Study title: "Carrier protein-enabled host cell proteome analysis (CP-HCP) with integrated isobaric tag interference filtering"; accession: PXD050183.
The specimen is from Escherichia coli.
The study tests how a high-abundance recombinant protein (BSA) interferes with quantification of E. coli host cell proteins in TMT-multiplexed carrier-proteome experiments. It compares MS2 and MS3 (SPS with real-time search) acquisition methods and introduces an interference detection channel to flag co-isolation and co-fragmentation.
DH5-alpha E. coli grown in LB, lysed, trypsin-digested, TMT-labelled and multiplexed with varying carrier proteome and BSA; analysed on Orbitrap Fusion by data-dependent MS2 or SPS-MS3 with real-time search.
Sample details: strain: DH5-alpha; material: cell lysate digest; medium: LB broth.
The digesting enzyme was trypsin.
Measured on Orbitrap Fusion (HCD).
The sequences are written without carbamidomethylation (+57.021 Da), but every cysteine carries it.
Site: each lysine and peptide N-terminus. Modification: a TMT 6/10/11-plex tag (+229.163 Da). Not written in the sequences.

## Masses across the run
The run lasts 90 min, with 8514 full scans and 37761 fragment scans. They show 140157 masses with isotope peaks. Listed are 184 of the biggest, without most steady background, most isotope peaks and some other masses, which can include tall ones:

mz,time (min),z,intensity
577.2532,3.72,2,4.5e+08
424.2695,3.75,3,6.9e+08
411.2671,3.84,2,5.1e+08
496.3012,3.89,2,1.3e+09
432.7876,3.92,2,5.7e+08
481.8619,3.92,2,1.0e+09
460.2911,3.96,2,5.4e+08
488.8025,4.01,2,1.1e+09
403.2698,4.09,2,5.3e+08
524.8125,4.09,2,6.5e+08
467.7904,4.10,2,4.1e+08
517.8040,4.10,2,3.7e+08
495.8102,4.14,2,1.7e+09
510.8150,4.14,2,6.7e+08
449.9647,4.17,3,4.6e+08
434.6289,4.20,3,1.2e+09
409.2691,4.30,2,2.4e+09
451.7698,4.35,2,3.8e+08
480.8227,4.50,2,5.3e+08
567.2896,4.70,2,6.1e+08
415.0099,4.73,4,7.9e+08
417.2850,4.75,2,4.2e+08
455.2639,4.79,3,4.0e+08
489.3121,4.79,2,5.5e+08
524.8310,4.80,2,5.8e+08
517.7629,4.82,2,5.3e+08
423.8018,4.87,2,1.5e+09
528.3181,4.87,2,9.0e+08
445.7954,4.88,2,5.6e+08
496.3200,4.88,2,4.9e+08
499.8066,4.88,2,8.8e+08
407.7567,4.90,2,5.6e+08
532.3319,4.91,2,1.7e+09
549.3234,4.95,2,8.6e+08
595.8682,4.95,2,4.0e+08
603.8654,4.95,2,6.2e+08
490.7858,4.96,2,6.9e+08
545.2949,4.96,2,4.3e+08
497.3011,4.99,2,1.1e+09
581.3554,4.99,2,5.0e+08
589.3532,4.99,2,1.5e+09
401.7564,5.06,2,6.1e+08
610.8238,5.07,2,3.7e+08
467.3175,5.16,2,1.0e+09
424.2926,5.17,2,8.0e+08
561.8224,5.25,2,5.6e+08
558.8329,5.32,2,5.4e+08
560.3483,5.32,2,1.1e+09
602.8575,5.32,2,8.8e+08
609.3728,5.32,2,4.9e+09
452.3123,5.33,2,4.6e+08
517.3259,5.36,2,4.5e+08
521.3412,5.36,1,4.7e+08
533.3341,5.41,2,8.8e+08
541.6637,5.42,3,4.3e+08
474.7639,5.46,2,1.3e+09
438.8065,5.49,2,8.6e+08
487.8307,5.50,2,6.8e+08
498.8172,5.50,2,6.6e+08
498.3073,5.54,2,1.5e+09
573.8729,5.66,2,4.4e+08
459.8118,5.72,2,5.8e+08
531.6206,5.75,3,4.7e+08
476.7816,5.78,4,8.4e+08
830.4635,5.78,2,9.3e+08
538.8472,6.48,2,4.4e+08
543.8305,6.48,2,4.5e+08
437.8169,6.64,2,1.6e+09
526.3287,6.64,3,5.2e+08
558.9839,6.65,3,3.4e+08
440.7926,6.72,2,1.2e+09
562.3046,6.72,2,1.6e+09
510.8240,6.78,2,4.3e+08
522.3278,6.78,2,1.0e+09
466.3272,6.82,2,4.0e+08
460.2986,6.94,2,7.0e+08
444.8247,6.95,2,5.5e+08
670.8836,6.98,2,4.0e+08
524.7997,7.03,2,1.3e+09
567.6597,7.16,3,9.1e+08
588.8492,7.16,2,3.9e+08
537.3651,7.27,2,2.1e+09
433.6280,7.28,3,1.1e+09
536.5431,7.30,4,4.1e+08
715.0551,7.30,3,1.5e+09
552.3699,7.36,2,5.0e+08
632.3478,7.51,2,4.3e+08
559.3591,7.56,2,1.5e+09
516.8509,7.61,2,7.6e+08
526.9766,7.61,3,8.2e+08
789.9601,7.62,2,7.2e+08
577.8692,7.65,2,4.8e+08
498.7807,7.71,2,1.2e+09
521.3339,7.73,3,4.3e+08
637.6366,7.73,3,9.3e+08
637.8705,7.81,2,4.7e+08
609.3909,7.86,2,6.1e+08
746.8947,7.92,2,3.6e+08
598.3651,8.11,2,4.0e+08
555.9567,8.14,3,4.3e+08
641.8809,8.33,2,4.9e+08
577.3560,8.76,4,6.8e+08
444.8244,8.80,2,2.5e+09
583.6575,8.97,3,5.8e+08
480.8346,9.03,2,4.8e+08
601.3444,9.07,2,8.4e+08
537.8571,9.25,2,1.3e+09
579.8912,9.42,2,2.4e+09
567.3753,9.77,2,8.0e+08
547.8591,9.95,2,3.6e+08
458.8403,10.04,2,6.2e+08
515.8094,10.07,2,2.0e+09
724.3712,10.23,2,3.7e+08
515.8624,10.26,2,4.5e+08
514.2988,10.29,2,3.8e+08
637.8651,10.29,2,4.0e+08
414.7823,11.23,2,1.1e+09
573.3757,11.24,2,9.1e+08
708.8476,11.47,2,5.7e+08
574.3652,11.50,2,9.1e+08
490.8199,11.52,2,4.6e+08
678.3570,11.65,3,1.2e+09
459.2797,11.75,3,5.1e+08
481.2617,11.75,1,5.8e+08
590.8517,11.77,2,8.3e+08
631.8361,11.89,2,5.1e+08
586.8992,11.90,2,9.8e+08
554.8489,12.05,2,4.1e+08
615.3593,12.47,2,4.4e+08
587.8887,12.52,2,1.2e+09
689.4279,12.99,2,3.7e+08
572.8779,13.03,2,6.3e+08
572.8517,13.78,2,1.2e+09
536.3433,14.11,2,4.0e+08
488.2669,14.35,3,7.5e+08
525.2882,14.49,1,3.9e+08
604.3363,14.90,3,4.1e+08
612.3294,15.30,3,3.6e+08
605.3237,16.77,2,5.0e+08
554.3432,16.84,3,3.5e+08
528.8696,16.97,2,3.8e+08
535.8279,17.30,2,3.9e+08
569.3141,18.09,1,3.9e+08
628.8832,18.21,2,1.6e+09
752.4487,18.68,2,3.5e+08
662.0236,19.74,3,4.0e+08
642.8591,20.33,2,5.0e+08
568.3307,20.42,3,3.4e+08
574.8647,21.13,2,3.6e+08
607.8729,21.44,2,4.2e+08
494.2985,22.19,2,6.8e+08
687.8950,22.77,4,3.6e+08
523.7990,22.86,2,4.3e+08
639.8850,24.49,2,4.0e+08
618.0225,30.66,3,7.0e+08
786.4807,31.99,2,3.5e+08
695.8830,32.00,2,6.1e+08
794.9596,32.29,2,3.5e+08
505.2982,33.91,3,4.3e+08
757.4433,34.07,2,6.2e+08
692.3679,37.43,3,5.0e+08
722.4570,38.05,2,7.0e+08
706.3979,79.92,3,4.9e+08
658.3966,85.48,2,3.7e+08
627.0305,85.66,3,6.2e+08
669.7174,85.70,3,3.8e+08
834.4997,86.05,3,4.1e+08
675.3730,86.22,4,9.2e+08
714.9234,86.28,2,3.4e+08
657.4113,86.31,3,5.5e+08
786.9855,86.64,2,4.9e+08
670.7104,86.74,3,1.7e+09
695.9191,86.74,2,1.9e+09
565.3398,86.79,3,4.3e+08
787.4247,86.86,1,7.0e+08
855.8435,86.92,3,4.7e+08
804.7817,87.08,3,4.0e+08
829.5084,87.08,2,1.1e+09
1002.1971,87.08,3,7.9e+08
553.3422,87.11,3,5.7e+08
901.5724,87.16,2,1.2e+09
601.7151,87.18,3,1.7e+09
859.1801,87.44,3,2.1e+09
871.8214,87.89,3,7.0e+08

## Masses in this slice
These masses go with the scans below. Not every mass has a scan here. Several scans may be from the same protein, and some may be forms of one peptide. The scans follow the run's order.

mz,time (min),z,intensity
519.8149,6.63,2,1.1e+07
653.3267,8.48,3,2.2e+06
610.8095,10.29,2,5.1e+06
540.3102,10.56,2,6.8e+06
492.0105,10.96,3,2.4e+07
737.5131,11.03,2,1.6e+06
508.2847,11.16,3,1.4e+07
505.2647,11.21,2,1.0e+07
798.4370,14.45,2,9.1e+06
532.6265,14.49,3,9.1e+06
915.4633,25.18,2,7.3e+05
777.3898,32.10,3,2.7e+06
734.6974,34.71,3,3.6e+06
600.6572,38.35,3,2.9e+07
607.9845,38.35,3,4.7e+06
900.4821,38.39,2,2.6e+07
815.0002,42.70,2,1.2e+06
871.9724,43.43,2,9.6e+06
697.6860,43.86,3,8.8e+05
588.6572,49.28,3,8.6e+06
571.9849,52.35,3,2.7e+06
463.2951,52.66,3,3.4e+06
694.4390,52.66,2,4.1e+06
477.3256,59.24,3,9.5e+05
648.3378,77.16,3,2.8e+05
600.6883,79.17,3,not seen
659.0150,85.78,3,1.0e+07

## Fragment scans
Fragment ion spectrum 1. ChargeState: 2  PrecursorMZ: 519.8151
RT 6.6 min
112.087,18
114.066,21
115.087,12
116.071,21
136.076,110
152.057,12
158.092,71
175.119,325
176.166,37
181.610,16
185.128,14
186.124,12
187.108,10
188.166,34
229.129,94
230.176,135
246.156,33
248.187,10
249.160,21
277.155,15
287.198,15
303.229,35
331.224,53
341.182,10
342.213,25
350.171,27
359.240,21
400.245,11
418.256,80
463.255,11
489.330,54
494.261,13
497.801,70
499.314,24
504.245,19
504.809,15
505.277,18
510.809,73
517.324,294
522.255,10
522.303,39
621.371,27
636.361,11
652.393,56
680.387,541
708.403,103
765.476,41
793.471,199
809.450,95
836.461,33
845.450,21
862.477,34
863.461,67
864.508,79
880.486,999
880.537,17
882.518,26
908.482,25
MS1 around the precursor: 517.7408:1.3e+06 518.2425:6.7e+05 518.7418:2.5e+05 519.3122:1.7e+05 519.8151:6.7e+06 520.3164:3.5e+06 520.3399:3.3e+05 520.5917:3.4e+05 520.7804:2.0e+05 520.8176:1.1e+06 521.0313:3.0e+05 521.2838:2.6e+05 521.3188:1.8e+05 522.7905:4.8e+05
Assignments: 175.119 (y1 +R), 246.156 (y2 +A), 359.240 (y3 +I), 522.303 (y4 +Y), 621.371 (y5 +V), 708.403 (y6 +S), 331.224 (b1 +T), 418.256 (b2 +S), 517.324 (b3 +V), 680.387 (b4 +Y), 793.471 (b5 +I), 864.508 (b6 +A), 158.092 (y1-NH3), 229.129 (y2-NH3), 342.213 (y3-NH3), 505.277 (y4-NH3), 400.245 (b2-H2O), 499.314 (b3-H2O), 489.330 (a3), 652.393 (a4), 765.476 (a5), 510.809 (p-H2O++), 185.128 (internal IA), 187.108 (internal SV), 249.160 (internal YI-CO), 277.155 (internal YI), 350.171 (internal SVY), 463.255 (internal SVYI), 112.087 (immonium R-NH3), 136.076 (immonium Y)
Proposed peptide: TSVYIAR, probability 0.99

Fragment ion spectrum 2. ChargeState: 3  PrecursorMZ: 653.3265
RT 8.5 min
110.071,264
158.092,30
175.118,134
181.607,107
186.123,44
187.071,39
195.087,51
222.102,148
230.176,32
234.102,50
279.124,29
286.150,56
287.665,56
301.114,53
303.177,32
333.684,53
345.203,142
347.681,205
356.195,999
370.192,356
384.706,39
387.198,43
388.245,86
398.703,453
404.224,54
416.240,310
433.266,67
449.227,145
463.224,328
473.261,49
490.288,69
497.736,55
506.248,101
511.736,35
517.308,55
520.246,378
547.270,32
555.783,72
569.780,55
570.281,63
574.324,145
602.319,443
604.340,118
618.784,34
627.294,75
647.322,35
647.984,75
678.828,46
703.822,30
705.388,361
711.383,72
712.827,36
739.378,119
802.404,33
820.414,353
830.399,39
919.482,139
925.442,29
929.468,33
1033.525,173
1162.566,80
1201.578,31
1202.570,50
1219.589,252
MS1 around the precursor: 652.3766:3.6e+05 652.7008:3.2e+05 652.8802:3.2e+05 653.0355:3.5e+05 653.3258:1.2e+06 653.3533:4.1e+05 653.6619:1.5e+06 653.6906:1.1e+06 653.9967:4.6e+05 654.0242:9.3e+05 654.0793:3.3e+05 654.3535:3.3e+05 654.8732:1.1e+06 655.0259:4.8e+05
Assignments: 175.118 (y1 +R), 303.177 (y2 +Q), 404.224 (y3 +T), 517.308 (y4 +L), 604.340 (y5 +S), 705.388 (y6 +T), 820.414 (y7 +D), 919.482 (y8 +V), 1033.525 (y9 +N), 1162.566 (y10 +E), 1219.589 (y11 +G), 678.828 (y12++ +H), 602.319 (b3 +DAW), 739.378 (b4 +H), 370.192 (b4++), 398.703 (b5++ +G), 925.442 (b6 +E), 463.224 (b6++), 520.246 (b7++ +N), 569.780 (b8++ +V), 627.294 (b9++ +D), 158.092 (y1-NH3), 286.150 (y2-NH3), 387.198 (y3-NH3), 802.404 (y7-H2O), 1201.578 (y11-H2O), 1202.570 (y11-NH3), 511.736 (b7-NH3++), 618.784 (b9-NH3++), 574.324 (a3), 647.322 (p-H2O+++), 187.071 (internal GE), 195.087 (internal HG), 301.114 (internal GEN), 110.071 (immonium H), 570.281 (b8++ isotope)
Proposed peptide: DAWHGENVDTSLTQR, probability 0.99

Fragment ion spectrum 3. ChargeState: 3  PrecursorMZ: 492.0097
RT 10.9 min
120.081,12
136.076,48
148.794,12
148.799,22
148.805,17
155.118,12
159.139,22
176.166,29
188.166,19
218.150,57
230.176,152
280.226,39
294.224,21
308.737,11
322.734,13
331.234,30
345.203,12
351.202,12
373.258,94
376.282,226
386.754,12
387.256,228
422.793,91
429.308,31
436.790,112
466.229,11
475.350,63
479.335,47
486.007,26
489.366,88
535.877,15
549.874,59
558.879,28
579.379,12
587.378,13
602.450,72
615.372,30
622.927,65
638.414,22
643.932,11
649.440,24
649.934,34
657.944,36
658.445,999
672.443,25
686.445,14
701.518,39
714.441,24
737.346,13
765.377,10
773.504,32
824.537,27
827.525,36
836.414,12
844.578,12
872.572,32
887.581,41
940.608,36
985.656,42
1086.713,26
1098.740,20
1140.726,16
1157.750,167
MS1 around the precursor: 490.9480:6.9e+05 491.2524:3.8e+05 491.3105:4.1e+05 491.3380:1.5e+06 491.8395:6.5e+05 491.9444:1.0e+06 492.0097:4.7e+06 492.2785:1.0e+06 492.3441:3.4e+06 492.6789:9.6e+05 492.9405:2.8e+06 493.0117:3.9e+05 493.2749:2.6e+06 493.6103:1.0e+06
Assignments: 376.282 (y1 +K), 489.366 (y2 +I), 602.450 (y3 +L), 701.518 (y4 +V), 887.581 (y6 +GE), 294.224 (b1++ +K), 322.734 (b2++ +G), 773.504 (b3 +E), 387.256 (b3++), 872.572 (b4 +V), 436.790 (b4++), 985.656 (b5 +L), 1098.740 (b6 +I), 549.874 (b6++), 844.578 (a4), 486.007 (p-H2O+++)
Proposed peptide: KGEVLIK, probability 0.99

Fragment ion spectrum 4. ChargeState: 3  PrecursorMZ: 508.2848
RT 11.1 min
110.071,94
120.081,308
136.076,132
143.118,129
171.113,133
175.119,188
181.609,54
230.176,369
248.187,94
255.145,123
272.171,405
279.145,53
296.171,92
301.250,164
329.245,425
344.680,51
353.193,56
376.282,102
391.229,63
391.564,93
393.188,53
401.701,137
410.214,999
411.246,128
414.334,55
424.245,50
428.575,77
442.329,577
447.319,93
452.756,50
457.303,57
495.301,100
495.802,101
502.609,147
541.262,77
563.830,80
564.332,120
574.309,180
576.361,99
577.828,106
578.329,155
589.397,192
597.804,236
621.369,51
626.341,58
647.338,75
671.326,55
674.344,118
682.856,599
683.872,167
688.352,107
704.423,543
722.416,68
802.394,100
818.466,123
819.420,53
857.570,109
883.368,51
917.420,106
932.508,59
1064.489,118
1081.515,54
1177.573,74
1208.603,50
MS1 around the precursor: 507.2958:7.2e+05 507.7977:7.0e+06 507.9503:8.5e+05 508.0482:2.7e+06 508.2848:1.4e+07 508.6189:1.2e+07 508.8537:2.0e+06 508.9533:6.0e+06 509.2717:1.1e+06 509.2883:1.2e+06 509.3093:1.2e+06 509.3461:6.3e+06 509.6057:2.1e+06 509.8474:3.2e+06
Assignments: 175.119 (y1 +R), 272.171 (y2 +P), 296.171 (y4++ +YR), 353.193 (y5++ +N), 819.420 (y6 +N), 410.214 (y6++), 1081.515 (y8 +FD), 541.262 (y8++), 597.804 (y9++ +I), 589.397 (b3 +VIF), 704.423 (b4 +D), 818.466 (b5 +N), 932.508 (b6 +N), 626.341 (b8++ +YR), 255.145 (y2-NH3), 411.246 (y3-NH3), 574.309 (y4-NH3), 688.352 (y5-NH3), 344.680 (y5-NH3++), 802.394 (y6-NH3), 401.701 (y6-NH3++), 917.420 (y7-NH3), 1064.489 (y8-NH3), 1177.573 (y9-NH3), 502.609 (p-NH3+++), 120.081 (immonium F), 136.076 (immonium Y)
Proposed peptide: VIFDNNYRPR, probability 0.99

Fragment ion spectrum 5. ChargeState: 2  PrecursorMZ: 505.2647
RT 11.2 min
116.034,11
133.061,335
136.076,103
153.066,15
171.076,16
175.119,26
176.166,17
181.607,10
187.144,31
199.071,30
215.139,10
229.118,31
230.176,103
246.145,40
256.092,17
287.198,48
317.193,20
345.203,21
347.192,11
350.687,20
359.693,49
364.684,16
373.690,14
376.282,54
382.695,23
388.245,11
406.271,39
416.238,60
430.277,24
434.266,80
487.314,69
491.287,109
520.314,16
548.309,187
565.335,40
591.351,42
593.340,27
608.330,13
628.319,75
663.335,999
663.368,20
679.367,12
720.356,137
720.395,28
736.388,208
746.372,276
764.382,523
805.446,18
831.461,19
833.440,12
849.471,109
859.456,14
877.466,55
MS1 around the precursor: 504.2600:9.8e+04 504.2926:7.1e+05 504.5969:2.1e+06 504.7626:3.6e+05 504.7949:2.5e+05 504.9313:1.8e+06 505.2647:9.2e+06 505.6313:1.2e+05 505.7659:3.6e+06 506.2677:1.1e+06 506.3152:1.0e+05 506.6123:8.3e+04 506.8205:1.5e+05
Assignments: 133.061 (y1 +N), 246.145 (y2 +L), 347.192 (y3 +T), 287.198 (b1 +G), 434.266 (b2 +F), 491.287 (b3 +G), 548.309 (b4 +G), 663.335 (b5 +D), 764.382 (b6 +T), 877.466 (b7 +L), 116.034 (y1-NH3), 229.118 (y2-NH3), 746.372 (b6-H2O), 859.456 (b7-H2O), 406.271 (a2), 520.314 (a4), 736.388 (a6), 849.471 (a7), 187.144 (internal TL-CO), 215.139 (internal TL)
Proposed peptide: GFGGDTLN, probability 0.99

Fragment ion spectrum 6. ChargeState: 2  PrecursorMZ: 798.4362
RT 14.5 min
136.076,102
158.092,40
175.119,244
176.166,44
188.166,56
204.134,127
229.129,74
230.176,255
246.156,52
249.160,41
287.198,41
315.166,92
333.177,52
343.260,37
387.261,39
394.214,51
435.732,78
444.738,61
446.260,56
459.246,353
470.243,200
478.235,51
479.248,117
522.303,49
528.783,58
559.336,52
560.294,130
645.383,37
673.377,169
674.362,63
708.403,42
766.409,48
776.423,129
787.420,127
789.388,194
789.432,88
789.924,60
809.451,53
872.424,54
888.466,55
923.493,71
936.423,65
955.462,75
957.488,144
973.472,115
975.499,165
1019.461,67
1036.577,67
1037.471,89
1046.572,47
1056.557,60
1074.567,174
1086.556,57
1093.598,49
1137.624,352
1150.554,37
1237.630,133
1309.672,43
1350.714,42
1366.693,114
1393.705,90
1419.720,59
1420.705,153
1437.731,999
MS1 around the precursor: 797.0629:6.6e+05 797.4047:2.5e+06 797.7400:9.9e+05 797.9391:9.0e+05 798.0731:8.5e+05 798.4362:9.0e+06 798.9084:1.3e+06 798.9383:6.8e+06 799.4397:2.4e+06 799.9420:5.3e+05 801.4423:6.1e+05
Compared with scan 1, this peptide measures about 557.24 Da heavier. The peaks in common include scan 1's y1, y2, y4 and y6. Moved by the same mass: scan 1's b1 to 888.466 (b7 here), b2 to 975.499 (b8 here), b3 to 1074.567 (b9 here), b4 to 1237.630 (b10 here), b5 to 1350.714 (b11 here).
Assignments: 175.119 (y1 +R), 246.156 (y2 +A), 522.303 (y4 +YI), 708.403 (y6 +SV), 809.451 (y7 +T), 923.493 (y8 +N), 1036.577 (y9 +L), 1137.624 (y10 +T), 1309.672 (y12 +GD), 459.246 (b3 +GGD), 560.294 (b4 +T), 673.377 (b5 +L), 787.420 (b6 +N), 888.466 (b7 +T), 975.499 (b8 +S), 1074.567 (b9 +V), 1237.630 (b10 +Y), 1350.714 (b11 +I), 158.092 (y1-NH3), 229.129 (y2-NH3), 957.488 (b8-H2O), 1056.557 (b9-H2O), 1046.572 (a9), 789.432 (p-H2O++), 789.924 (p-NH3++), 136.076 (immonium Y)
Proposed peptide: GGDTLNTSVYIAR, probability 0.99

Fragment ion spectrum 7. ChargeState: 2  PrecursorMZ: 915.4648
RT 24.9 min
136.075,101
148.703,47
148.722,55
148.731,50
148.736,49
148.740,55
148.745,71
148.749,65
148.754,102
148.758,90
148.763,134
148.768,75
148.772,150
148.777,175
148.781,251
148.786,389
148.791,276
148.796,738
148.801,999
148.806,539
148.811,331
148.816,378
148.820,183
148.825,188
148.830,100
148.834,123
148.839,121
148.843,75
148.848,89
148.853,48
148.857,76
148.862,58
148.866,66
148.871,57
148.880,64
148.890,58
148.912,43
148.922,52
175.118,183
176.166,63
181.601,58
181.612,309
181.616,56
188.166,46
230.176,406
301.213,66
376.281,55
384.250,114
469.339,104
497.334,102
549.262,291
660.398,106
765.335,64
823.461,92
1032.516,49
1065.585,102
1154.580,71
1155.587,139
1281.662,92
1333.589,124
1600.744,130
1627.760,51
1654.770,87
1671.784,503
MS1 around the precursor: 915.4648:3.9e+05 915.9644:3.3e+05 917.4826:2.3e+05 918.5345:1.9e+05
Assignments: 175.118 (y1 +R), 549.262 (y5), 765.335 (y7 +TD), 1333.589 (y11), 384.250 (b2 +PG), 497.334 (b3 +L), 660.398 (b4 +Y), 823.461 (b5 +Y), 1065.585 (b7 +IE), 1281.662 (b9 +TD), 469.339 (a3), 136.075 (immonium Y)
Proposed peptide: PGLYYIETDSTGER, probability 0.80

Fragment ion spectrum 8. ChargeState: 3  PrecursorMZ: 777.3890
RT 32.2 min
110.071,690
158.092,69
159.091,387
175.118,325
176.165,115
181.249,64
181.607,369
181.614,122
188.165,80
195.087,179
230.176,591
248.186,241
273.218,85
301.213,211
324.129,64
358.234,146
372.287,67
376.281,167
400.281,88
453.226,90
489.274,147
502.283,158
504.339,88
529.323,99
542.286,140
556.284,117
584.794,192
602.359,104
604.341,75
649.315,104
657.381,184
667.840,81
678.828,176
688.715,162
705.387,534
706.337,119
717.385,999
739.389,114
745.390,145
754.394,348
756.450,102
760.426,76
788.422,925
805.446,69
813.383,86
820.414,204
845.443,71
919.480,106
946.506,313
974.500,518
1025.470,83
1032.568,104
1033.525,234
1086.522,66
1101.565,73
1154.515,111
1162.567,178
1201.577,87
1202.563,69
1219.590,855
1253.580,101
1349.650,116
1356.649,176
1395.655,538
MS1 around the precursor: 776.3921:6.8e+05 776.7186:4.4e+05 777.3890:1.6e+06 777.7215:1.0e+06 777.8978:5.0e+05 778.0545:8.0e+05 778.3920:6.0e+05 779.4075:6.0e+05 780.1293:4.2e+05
Compared with scan 2, the neutral mass is about 372.19 Da heavier. Recurring here: scan 2's y5, y6, y7, y8, y9, y10, y11 and y12++. Moved by the same mass, divided by the ion's charge: scan 2's b3 to 974.500 (b6 here), b4++ to 556.284 (b7++ here), b5++ to 584.794 (b8++ here), b6++ to 649.315 (b9++ here), b7++ to 706.337 (b10++ here).
Assignments: 175.118 (y1 +R), 604.341 (y5), 705.387 (y6 +T), 820.414 (y7 +D), 919.480 (y8 +V), 1033.525 (y9 +N), 1162.567 (y10 +E), 1219.590 (y11 +G), 1356.649 (y12 +H), 678.828 (y12++), 358.234 (b1 +Q), 489.274 (b2 +M), 602.359 (b3 +L), 717.385 (b4 +D), 788.422 (b5 +A), 974.500 (b6 +W), 556.284 (b7++ +H), 584.794 (b8++ +G), 649.315 (b9++ +E), 706.337 (b10++ +N), 813.383 (b12++ +VD), 158.092 (y1-NH3), 1201.577 (y11-H2O), 1202.563 (y11-NH3), 760.426 (a5), 946.506 (a6), 195.087 (internal HG), 324.129 (internal HGE), 110.071 (immonium H), 159.091 (immonium W)
Proposed peptide: QMLDAWHGENVDTSLTQR, probability 0.99

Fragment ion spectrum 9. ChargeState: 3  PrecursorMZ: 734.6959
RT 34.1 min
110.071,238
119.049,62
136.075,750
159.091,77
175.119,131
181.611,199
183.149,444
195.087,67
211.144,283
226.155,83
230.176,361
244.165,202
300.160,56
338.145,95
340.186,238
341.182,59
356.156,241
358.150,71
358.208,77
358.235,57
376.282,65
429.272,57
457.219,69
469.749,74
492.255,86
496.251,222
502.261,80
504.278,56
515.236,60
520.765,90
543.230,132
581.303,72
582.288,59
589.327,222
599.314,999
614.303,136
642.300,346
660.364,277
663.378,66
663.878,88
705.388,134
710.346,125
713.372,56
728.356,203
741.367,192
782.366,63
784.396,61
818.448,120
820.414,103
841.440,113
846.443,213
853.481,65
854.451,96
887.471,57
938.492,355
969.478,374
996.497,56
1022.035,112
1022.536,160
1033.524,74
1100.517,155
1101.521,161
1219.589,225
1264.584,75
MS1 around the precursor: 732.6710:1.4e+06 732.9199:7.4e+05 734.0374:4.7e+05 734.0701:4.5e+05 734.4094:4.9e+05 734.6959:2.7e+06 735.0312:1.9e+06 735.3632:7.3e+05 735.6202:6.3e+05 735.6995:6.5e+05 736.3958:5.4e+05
Against scan 8, the neutral mass is about 128.08 Da lighter. Shared peaks include scan 8's y1, y6, y7, y9 and y11. Moved by the same mass, divided by the ion's charge: scan 8's b7++ to 492.255 (b6++ here), b8++ to 520.765 (b7++ here), b10++ to 642.300 (b9++ here).
Assignments: 175.119 (y1 +R), 705.388 (y6), 820.414 (y7 +D), 1033.524 (y9 +NV), 1219.589 (y11 +GE), 589.327 (b3 +MLD), 660.364 (b4 +A), 846.443 (b5 +W), 492.255 (b6++ +H), 520.765 (b7++ +G), 642.300 (b9++ +EN), 110.071 (immonium H), 159.091 (immonium W)
Proposed peptide: MLDAWHGENVDTSLTQR, probability 0.90

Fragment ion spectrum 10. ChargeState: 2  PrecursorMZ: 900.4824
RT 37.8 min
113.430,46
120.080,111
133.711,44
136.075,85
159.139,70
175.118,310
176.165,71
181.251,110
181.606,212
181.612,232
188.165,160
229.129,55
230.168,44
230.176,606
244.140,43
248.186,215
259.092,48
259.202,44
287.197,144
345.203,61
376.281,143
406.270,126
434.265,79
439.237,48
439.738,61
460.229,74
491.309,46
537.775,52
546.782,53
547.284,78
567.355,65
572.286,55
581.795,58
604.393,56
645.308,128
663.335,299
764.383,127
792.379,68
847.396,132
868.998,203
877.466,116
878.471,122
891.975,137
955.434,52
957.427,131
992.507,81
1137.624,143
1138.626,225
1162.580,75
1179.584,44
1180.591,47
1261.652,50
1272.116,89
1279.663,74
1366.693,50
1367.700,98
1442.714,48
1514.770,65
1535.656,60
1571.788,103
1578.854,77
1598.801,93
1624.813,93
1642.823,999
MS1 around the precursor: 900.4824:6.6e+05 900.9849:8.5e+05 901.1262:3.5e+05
Compared with scan 6, the neutral mass is about 204.09 Da heavier. The peaks in common include that scan's y1 and y10. Shifted by that mass: that scan's b3 to 663.335 (b5 here), b4 to 764.383 (b6 here), b5 to 877.466 (b7 here), b8 to 1179.584 (b10 here).
Assignments: 175.118 (y1 +R), 1137.624 (y10), 1366.693 (y13 +GGD), 287.197 (b1 +G), 434.265 (b2 +F), 663.335 (b5 +GGD), 764.383 (b6 +T), 877.466 (b7 +L), 1179.584 (b10 +NTS), 229.129 (y2-NH3), 645.308 (b5-H2O), 1162.580 (b10-NH3), 1261.652 (b11-NH3), 259.202 (a1), 406.270 (a2), 891.975 (p-NH3++), 120.080 (immonium F), 136.075 (immonium Y), 878.471 (b7 isotope), 1180.591 (b10 isotope)
Proposed peptide: GFGGDTLNTSVYIAR, probability 0.99

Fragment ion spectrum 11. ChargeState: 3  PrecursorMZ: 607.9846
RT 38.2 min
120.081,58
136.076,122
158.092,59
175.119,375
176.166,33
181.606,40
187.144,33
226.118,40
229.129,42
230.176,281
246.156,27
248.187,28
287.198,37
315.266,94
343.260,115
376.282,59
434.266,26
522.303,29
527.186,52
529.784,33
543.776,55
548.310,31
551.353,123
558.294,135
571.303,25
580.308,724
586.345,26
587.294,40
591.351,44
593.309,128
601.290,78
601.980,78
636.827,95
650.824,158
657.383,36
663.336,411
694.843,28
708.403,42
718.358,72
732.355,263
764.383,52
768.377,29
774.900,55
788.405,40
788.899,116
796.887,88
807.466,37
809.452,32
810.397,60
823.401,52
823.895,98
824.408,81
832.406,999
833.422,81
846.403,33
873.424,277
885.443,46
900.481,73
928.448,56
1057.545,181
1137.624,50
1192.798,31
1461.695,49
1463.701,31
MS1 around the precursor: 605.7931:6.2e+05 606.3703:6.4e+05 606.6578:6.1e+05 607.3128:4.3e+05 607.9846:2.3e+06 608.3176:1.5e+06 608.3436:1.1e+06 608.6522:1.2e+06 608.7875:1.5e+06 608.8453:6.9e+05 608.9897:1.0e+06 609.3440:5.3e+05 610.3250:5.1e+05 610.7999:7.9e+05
Assignments: no ion series assigned
Proposed peptide: unknown

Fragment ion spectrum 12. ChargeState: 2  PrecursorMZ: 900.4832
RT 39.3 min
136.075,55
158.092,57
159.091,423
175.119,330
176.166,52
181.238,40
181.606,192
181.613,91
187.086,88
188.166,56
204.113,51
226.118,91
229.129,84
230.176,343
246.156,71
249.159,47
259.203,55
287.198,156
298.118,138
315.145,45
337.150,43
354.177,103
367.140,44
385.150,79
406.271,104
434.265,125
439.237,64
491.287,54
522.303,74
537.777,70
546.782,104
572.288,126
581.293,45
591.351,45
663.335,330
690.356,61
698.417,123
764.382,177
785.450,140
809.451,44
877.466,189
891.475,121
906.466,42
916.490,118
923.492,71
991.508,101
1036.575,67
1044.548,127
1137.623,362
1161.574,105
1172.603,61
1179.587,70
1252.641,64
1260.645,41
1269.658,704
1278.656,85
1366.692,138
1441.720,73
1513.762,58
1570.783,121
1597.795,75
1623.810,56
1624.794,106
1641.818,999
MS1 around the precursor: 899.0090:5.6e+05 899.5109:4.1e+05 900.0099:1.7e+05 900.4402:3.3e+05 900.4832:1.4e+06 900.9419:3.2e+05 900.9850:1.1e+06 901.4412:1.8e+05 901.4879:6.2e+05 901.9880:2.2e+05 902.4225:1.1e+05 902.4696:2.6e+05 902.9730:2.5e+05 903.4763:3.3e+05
The same precursor as scan 10, but 2 min later. Shared peaks include that scan's b2, b5, b6, b7, b10, y1, y10 and y13.
Assignments: 175.119 (y1 +R), 246.156 (y2 +A), 522.303 (y4 +YI), 809.451 (y7 +TSV), 923.492 (y8 +N), 1036.575 (y9 +L), 1137.623 (y10 +T), 1252.641 (y11 +D), 1366.692 (y13 +GG), 1513.762 (y14 +F), 434.265 (b2 +GF), 491.287 (b3 +G), 663.335 (b5 +GD), 764.382 (b6 +T), 877.466 (b7 +L), 991.508 (b8 +N), 1179.587 (b10 +TS), 1278.656 (b11 +V), 1441.720 (b12 +Y), 158.092 (y1-NH3), 229.129 (y2-NH3), 906.466 (y8-NH3), 1161.574 (b10-H2O), 1260.645 (b11-H2O), 406.271 (a2), 891.475 (p-H2O++), 136.075 (immonium Y)
Proposed peptide: GFGGDTLNTSVYIAR, probability 0.99

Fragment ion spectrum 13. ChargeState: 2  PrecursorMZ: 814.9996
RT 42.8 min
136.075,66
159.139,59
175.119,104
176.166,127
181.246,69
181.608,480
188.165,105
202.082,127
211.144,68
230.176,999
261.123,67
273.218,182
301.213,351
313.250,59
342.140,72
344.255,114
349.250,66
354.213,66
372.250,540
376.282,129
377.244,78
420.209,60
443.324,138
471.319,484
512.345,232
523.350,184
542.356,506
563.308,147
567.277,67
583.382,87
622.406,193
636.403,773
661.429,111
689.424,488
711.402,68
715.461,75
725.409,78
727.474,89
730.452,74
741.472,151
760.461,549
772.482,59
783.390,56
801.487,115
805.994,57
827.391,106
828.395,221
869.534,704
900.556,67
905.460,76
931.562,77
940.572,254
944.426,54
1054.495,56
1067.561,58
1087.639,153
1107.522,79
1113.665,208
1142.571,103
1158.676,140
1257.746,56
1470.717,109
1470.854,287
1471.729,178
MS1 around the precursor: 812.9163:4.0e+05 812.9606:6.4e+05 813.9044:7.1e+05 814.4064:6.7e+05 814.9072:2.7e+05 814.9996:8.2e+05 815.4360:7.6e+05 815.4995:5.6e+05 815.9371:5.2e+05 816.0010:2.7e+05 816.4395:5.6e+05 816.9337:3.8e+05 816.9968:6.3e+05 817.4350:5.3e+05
Assignments: 715.461 (y4), 772.482 (y5 +G), 869.534 (y6 +P), 940.572 (y7 +A), 1087.639 (y8 +F), 1158.676 (y9 +A), 1257.746 (y10 +V), 301.213 (b1 +A), 372.250 (b2 +A), 471.319 (b3 +V), 542.356 (b4 +A), 689.424 (b5 +F), 760.461 (b6 +A), 636.403 (b9++ +PGK), 741.472 (b11++ +PL), 273.218 (a1), 344.255 (a2), 443.324 (a3), 661.429 (a5), 805.994 (p-H2O++), 211.144 (internal PL), 512.345 (internal PGK), 583.382 (internal APGK)
Proposed peptide: AAVAFAPGKPLE, probability 0.99

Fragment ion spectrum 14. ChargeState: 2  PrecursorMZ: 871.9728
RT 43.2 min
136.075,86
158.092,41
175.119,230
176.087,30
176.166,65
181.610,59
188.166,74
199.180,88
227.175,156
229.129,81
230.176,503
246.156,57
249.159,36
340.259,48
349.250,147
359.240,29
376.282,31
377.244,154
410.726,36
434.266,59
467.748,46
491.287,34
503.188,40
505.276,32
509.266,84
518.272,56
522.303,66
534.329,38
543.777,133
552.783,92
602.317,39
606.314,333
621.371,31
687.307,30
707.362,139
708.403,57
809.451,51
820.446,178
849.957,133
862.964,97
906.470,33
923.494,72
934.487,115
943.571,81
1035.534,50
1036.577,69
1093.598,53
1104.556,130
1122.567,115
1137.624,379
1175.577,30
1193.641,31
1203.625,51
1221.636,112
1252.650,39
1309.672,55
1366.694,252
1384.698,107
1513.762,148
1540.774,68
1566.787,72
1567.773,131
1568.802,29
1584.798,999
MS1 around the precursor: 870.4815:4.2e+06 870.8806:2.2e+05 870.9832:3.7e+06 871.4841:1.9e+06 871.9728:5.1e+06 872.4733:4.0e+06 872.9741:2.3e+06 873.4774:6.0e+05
Compared with scan 10, the neutral mass is about 57.02 Da lighter. The peaks in common include that scan's y1, y10 and y13. Moved by the same mass: that scan's b5 to 606.314 (b4 here), b6 to 707.362 (b5 here), b7 to 820.446 (b6 here), b10 to 1122.567 (b9 here).
Assignments: 175.119 (y1 +R), 246.156 (y2 +A), 359.240 (y3 +I), 522.303 (y4 +Y), 621.371 (y5 +V), 708.403 (y6 +S), 809.451 (y7 +T), 923.494 (y8 +N), 1036.577 (y9 +L), 1137.624 (y10 +T), 1252.650 (y11 +D), 1309.672 (y12 +G), 1366.694 (y13 +G), 434.266 (b2 +FG), 491.287 (b3 +G), 606.314 (b4 +D), 707.362 (b5 +T), 820.446 (b6 +L), 934.487 (b7 +N), 1035.534 (b8 +T), 1122.567 (b9 +S), 1221.636 (b10 +V), 1384.698 (b11 +Y), 1568.802 (b13 +IA), 158.092 (y1-NH3), 229.129 (y2-NH3), 505.276 (y4-NH3), 906.470 (y8-NH3), 1104.556 (b9-H2O), 1203.625 (b10-H2O), 1193.641 (a10), 862.964 (p-H2O++), 136.075 (immonium Y)
Proposed peptide: FGGDTLNTSVYIAR, probability 0.99

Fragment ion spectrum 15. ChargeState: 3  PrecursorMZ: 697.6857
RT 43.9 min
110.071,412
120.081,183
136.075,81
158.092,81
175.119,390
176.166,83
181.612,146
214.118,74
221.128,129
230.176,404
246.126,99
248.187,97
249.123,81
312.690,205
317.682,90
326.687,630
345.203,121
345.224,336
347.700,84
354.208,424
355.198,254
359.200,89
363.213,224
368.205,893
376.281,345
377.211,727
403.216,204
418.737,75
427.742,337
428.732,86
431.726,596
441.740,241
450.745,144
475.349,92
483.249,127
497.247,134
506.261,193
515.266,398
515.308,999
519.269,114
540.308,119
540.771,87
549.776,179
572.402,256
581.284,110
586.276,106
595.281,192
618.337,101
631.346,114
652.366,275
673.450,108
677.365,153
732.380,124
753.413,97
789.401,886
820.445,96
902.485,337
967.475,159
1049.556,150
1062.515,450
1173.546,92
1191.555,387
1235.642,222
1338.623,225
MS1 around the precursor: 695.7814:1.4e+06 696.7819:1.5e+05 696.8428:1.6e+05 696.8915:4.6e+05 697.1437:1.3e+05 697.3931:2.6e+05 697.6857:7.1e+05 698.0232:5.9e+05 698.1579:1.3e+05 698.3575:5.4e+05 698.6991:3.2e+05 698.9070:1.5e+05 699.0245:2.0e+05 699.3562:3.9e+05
Assignments: 175.119 (y1 +R), 519.269 (y4 +NVM), 618.337 (y5 +V), 732.380 (y6 +N), 789.401 (y7 +G), 902.485 (y8 +I), 1062.515 (y9 +C), 1191.555 (y10 +E), 1338.623 (y11 +F), 515.308 (b3 +GID), 652.366 (b4 +H), 326.687 (b4++), 753.413 (b5 +T), 377.211 (b5++), 450.745 (b6++ +F), 515.266 (b7++ +E), 595.281 (b8++ +C), 158.092 (y1-NH3), 1173.546 (y10-H2O), 317.682 (b4-H2O++), 368.205 (b5-H2O++), 441.740 (b6-H2O++), 506.261 (b7-H2O++), 586.276 (b8-H2O++), 214.118 (internal NV), 221.128 (internal TF-CO), 249.123 (internal TF), 110.071 (immonium H), 120.081 (immonium F)
Proposed peptide: GIDHTFECIGNVNVMR, probability 0.99

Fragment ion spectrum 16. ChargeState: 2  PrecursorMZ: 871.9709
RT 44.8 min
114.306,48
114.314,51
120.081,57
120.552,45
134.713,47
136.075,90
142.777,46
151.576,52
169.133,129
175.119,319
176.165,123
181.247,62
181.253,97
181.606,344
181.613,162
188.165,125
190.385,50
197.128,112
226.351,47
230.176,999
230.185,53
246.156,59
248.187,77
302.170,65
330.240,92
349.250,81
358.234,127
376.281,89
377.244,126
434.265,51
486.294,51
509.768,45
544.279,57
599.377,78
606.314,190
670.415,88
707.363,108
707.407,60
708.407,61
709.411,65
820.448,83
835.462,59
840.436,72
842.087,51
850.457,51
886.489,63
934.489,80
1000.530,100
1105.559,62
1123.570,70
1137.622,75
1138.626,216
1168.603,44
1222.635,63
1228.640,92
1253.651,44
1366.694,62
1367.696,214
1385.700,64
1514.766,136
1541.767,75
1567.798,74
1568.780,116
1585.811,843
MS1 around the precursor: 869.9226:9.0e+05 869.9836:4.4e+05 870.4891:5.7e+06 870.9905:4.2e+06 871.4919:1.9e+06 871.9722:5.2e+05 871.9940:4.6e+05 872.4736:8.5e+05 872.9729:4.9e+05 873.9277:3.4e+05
The same precursor as scan 14, but 2 min later. Recurring here: scan 14's b5, b6, b7, y1, y2, y6, y10 and y13.
Assignments: 175.119 (y1 +R), 246.156 (y2 +A), 708.407 (y6), 1137.622 (y10), 1366.694 (y13 +GGD), 377.244 (b1 +F), 434.265 (b2 +G), 606.314 (b4 +GD), 707.363 (b5 +T), 820.448 (b6 +L), 934.489 (b7 +N), 1105.559 (b9-NH3), 1367.696 (b11-NH3), 349.250 (a1), 120.081 (immonium F), 136.075 (immonium Y)
Proposed peptide: FGGDTLNTSVYIAR, probability 0.99

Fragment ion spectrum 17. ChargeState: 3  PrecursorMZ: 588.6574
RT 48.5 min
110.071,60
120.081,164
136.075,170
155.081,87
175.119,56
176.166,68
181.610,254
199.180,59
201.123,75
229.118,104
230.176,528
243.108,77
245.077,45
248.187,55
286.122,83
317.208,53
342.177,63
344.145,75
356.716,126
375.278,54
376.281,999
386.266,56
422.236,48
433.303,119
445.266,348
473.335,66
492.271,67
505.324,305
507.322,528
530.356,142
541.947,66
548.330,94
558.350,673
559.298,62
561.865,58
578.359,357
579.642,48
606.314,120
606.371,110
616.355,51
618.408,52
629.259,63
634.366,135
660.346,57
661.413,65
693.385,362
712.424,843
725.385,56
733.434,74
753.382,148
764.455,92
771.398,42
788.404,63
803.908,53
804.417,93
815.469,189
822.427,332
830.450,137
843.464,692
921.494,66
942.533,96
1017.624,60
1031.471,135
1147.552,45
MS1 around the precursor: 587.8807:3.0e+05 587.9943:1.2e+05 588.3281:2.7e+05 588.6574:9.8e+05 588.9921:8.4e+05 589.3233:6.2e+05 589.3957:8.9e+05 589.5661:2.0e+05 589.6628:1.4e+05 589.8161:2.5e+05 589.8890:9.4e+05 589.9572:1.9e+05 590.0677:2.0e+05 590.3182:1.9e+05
Assignments: 376.281 (y1 +K), 507.322 (y2 +M), 578.359 (y3 +A), 693.385 (y4 +D), 822.427 (y5 +E), 921.494 (y6 +V), 660.346 (y10++), 317.208 (b1 +S), 445.266 (b2 +Q), 558.350 (b3 +L), 712.424 (b5 +PG), 843.464 (b6 +M), 942.533 (b7 +V), 804.417 (y5-H2O), 530.356 (a3), 815.469 (a6), 155.081 (internal PG), 201.123 (internal VE-CO), 229.118 (internal VE), 245.077 (internal ED), 286.122 (internal PGM)
Proposed peptide: SQLPGMVEDAMK, probability 0.99

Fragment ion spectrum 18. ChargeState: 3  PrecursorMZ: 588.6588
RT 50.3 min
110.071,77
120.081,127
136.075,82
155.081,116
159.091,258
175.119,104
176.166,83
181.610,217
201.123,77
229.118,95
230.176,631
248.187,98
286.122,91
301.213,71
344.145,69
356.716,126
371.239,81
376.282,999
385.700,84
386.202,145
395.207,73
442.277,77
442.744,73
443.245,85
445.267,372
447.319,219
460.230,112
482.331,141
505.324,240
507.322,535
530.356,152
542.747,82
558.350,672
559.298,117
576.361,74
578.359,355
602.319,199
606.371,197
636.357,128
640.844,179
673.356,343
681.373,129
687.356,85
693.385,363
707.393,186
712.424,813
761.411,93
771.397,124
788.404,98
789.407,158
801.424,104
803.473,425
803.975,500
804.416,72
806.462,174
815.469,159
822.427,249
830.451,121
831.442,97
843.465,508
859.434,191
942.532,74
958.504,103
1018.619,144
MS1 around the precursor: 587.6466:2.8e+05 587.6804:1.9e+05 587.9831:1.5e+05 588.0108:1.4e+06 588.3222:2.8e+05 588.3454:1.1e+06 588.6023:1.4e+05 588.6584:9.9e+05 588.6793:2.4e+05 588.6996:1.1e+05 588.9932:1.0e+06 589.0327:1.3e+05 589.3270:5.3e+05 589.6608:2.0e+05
The same precursor as scan 17, but 2 min later. The peaks in common include that scan's b5, b6, b7, y1, y2, y3, y4 and y5.
Assignments: 376.282 (y1 +K), 507.322 (y2 +M), 578.359 (y3 +A), 693.385 (y4 +D), 822.427 (y5 +E), 445.267 (b2 +SQ), 558.350 (b3 +L), 712.424 (b5 +PG), 843.465 (b6 +M), 942.532 (b7 +V), 804.416 (y5-H2O), 530.356 (a3), 815.469 (a6)
Proposed peptide: SQLPGMVEDAMK, probability 0.99

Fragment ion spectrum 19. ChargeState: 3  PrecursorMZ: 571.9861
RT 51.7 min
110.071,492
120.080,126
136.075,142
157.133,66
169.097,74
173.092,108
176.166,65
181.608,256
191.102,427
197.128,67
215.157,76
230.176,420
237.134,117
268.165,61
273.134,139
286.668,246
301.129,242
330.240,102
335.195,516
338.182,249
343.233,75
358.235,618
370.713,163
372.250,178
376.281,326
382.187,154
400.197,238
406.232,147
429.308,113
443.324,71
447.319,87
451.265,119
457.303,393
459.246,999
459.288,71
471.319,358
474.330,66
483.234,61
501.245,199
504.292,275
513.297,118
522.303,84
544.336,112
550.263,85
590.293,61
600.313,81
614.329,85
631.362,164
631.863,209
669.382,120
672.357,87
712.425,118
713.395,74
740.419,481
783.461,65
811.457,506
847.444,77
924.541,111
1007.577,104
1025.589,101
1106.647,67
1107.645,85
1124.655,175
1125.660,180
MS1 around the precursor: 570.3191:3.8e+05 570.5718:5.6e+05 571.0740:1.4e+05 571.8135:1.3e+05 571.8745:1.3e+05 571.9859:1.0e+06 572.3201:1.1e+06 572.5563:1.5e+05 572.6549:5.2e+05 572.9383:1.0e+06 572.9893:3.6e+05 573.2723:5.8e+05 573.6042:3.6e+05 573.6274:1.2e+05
Assignments: 191.102 (y2 +TA), 590.293 (y5 +HYV), 358.235 (b1 +Q), 457.303 (b2 +V), 669.382 (b4 +DP), 740.419 (b5 +A), 811.457 (b6 +A), 924.541 (b7 +L), 1025.589 (b8 +T), 1124.655 (b9 +V), 631.362 (b10++ +H), 173.092 (y2-H2O), 1007.577 (b8-H2O), 1106.647 (b9-H2O), 330.240 (a1), 429.308 (a2), 544.336 (a3), 712.425 (a5), 783.461 (a6), 338.182 (internal TVH), 400.197 (internal VHY), 501.245 (internal TVHY), 110.071 (immonium H), 136.075 (immonium Y), 631.863 (b10++ isotope), 1107.645 (b9-H2O isotope), 1125.660 (b9 isotope)
Proposed peptide: QVDPAALTVHYVTA, probability 0.99

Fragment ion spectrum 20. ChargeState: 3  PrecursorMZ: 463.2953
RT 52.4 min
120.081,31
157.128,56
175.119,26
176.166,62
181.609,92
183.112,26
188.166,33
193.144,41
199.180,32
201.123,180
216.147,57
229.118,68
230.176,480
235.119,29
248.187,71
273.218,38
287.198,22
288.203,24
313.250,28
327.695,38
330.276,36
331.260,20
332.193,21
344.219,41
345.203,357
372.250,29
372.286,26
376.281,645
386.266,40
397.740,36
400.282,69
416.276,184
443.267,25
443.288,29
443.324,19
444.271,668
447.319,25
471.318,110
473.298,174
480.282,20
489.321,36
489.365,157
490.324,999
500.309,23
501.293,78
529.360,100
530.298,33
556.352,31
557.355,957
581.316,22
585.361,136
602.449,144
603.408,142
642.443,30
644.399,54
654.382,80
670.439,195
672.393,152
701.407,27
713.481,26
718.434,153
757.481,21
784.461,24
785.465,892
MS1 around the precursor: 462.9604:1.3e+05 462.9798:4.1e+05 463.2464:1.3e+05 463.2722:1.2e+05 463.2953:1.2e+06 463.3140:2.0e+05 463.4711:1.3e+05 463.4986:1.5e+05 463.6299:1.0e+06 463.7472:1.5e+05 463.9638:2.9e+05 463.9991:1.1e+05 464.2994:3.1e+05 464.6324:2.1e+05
Assignments: 376.281 (y1 +K), 490.324 (y2 +N), 603.408 (y3 +I), 718.434 (y4 +D), 345.203 (b1 +D), 444.271 (b2 +V), 557.355 (b3 +L), 670.439 (b4 +L), 785.465 (b5 +D), 473.298 (y2-NH3), 701.407 (y4-NH3), 416.276 (a2), 529.360 (a3), 642.443 (a4)
Proposed peptide: DVLLDINK, probability 0.99

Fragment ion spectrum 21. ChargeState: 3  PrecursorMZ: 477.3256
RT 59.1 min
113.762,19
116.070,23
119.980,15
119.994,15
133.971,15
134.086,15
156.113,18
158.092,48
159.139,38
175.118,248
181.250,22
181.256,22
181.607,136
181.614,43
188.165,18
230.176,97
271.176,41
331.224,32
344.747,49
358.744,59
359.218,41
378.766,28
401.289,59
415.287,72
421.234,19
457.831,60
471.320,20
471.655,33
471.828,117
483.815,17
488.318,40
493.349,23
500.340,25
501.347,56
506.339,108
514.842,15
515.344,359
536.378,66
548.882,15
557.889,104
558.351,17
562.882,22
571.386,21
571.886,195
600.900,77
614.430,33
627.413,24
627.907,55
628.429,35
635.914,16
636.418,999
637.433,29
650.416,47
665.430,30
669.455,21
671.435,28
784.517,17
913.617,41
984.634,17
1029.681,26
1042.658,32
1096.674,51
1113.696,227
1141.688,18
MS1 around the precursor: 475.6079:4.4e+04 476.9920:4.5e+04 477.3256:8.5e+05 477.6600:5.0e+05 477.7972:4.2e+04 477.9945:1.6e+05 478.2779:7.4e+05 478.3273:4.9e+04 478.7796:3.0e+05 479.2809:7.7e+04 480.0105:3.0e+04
Assignments: 175.118 (y1 +R), 401.289 (y3 +LL), 488.318 (y4 +S), 536.378 (y7++ +KLL), 359.218 (b1 +E), 358.744 (b2++ +K), 415.287 (b3++ +L), 471.828 (b4++ +L), 1029.681 (b5 +S), 515.344 (b5++), 571.886 (b6++ +L), 628.429 (b7++ +L), 158.092 (y1-NH3), 271.176 (y2-NH3), 506.339 (b5-H2O++), 562.882 (b6-H2O++), 331.224 (a1), 471.320 (p-H2O+++), 471.655 (p-NH3+++)
Proposed peptide: EKLLSLLR, probability 0.99

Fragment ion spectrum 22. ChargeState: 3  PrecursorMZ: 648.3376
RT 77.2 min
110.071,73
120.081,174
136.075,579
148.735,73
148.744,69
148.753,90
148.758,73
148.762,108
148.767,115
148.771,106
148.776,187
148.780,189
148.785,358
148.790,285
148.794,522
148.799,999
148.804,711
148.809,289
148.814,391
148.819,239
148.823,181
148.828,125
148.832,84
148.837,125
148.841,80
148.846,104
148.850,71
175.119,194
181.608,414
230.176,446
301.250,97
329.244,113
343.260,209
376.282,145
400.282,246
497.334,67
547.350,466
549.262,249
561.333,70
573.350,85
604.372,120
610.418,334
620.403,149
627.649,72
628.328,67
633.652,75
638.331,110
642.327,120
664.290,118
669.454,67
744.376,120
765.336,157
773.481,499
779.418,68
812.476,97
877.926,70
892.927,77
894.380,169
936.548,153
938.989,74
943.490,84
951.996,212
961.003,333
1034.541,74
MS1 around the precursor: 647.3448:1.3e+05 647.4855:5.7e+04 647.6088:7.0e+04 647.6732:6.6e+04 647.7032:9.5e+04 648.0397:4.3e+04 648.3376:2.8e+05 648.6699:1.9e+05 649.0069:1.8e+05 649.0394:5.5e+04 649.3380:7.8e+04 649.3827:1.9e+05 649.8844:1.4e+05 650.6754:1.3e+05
Assignments: 175.119 (y1 +R), 549.262 (y5), 664.290 (y6 +D), 765.336 (y7 +T), 894.380 (y8 +E), 343.260 (b1 +L), 497.334 (b3 +PG), 610.418 (b4 +L), 773.481 (b5 +Y), 936.548 (b6 +Y), 642.327 (p-H2O+++), 136.075 (immonium Y)
Proposed peptide: LPGLYYIETDSTGER, probability 0.99

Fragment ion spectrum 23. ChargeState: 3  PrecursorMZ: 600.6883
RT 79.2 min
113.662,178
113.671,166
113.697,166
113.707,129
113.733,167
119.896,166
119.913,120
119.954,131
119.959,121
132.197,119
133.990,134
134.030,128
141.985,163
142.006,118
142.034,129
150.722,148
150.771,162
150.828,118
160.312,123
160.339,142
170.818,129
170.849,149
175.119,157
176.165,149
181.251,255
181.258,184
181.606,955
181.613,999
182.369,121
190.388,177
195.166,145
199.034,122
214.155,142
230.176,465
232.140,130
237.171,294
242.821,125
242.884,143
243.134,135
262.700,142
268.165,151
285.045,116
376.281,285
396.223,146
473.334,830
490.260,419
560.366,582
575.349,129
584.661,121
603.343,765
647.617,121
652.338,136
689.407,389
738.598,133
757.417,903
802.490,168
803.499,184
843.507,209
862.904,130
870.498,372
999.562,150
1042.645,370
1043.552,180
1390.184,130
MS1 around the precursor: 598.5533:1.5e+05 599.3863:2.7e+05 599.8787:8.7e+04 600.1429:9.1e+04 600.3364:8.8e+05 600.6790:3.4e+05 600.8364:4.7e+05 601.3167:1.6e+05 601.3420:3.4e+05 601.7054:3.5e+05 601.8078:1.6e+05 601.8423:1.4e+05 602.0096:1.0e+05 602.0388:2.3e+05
Assignments: 376.281 (y1 +K), 473.334 (y2 +P), 237.171 (y2++), 560.366 (y3 +S), 689.407 (y4 +E), 802.490 (y5 +L), 490.260 (b2 +EM), 603.343 (b3 +L), 757.417 (b5 +PG), 870.498 (b6 +I), 575.349 (a3)
Proposed peptide: EMLPGIQLESPK, probability 0.99

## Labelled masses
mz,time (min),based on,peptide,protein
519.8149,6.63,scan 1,TSVYIAR,kdgK
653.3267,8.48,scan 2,DAWHGENVDTSLTQR,kdgK
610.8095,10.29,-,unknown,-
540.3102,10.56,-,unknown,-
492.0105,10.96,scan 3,KGEVLIK,frmA
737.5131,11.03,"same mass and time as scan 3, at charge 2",KGEVLIK,frmA
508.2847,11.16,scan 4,VIFDNNYRPR,kdgK
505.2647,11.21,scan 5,GFGGDTLN,kdgK
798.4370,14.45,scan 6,GGDTLNTSVYIAR,kdgK
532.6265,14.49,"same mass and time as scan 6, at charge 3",GGDTLNTSVYIAR,kdgK
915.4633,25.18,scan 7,PGLYYIETDSTGER (uncertain),"kdgK, if the peptide is right"
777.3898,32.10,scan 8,QMLDAWHGENVDTSLTQR,kdgK
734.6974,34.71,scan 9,MLDAWHGENVDTSLTQR,kdgK
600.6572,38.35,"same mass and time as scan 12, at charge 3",GFGGDTLNTSVYIAR,kdgK
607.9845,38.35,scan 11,unknown,-
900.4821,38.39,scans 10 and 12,GFGGDTLNTSVYIAR,kdgK
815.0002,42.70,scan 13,AAVAFAPGKPLE,frmA
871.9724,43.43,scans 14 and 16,FGGDTLNTSVYIAR,kdgK
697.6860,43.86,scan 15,GIDHTFECIGNVNVMR,frmA
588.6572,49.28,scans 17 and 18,SQLPGMVEDAMK,frmA
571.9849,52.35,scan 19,QVDPAALTVHYVTA,kdgK
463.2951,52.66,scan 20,DVLLDINK,frmA
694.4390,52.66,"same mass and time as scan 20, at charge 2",DVLLDINK,frmA
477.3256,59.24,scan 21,EKLLSLLR,kdgK
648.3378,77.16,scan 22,LPGLYYIETDSTGER,kdgK
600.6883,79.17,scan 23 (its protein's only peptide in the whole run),EMLPGIQLESPK,yaiW (rests on one peptide)
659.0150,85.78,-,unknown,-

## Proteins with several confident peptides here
- Scans 1, 2, 4, 5, 6, 8, 9, 10, 12, 14, 16, 19, 21 and 22: 12 peptides of 2-dehydro-3-deoxygluconokinase (kdgK, P37647). These scans cover residues 25-53, 62-79, 84-98, 147-154 and 163-172 of its 309 residues. Scan 7 may belong here too.
- Scans 3, 13, 15, 17, 18 and 20: 5 peptides of S-(hydroxymethyl)glutathione dehydrogenase (frmA, Q8X5J4). These scans cover residues 5-16, 27-33, 247-254, 256-271 and 321-332 of its 369 residues.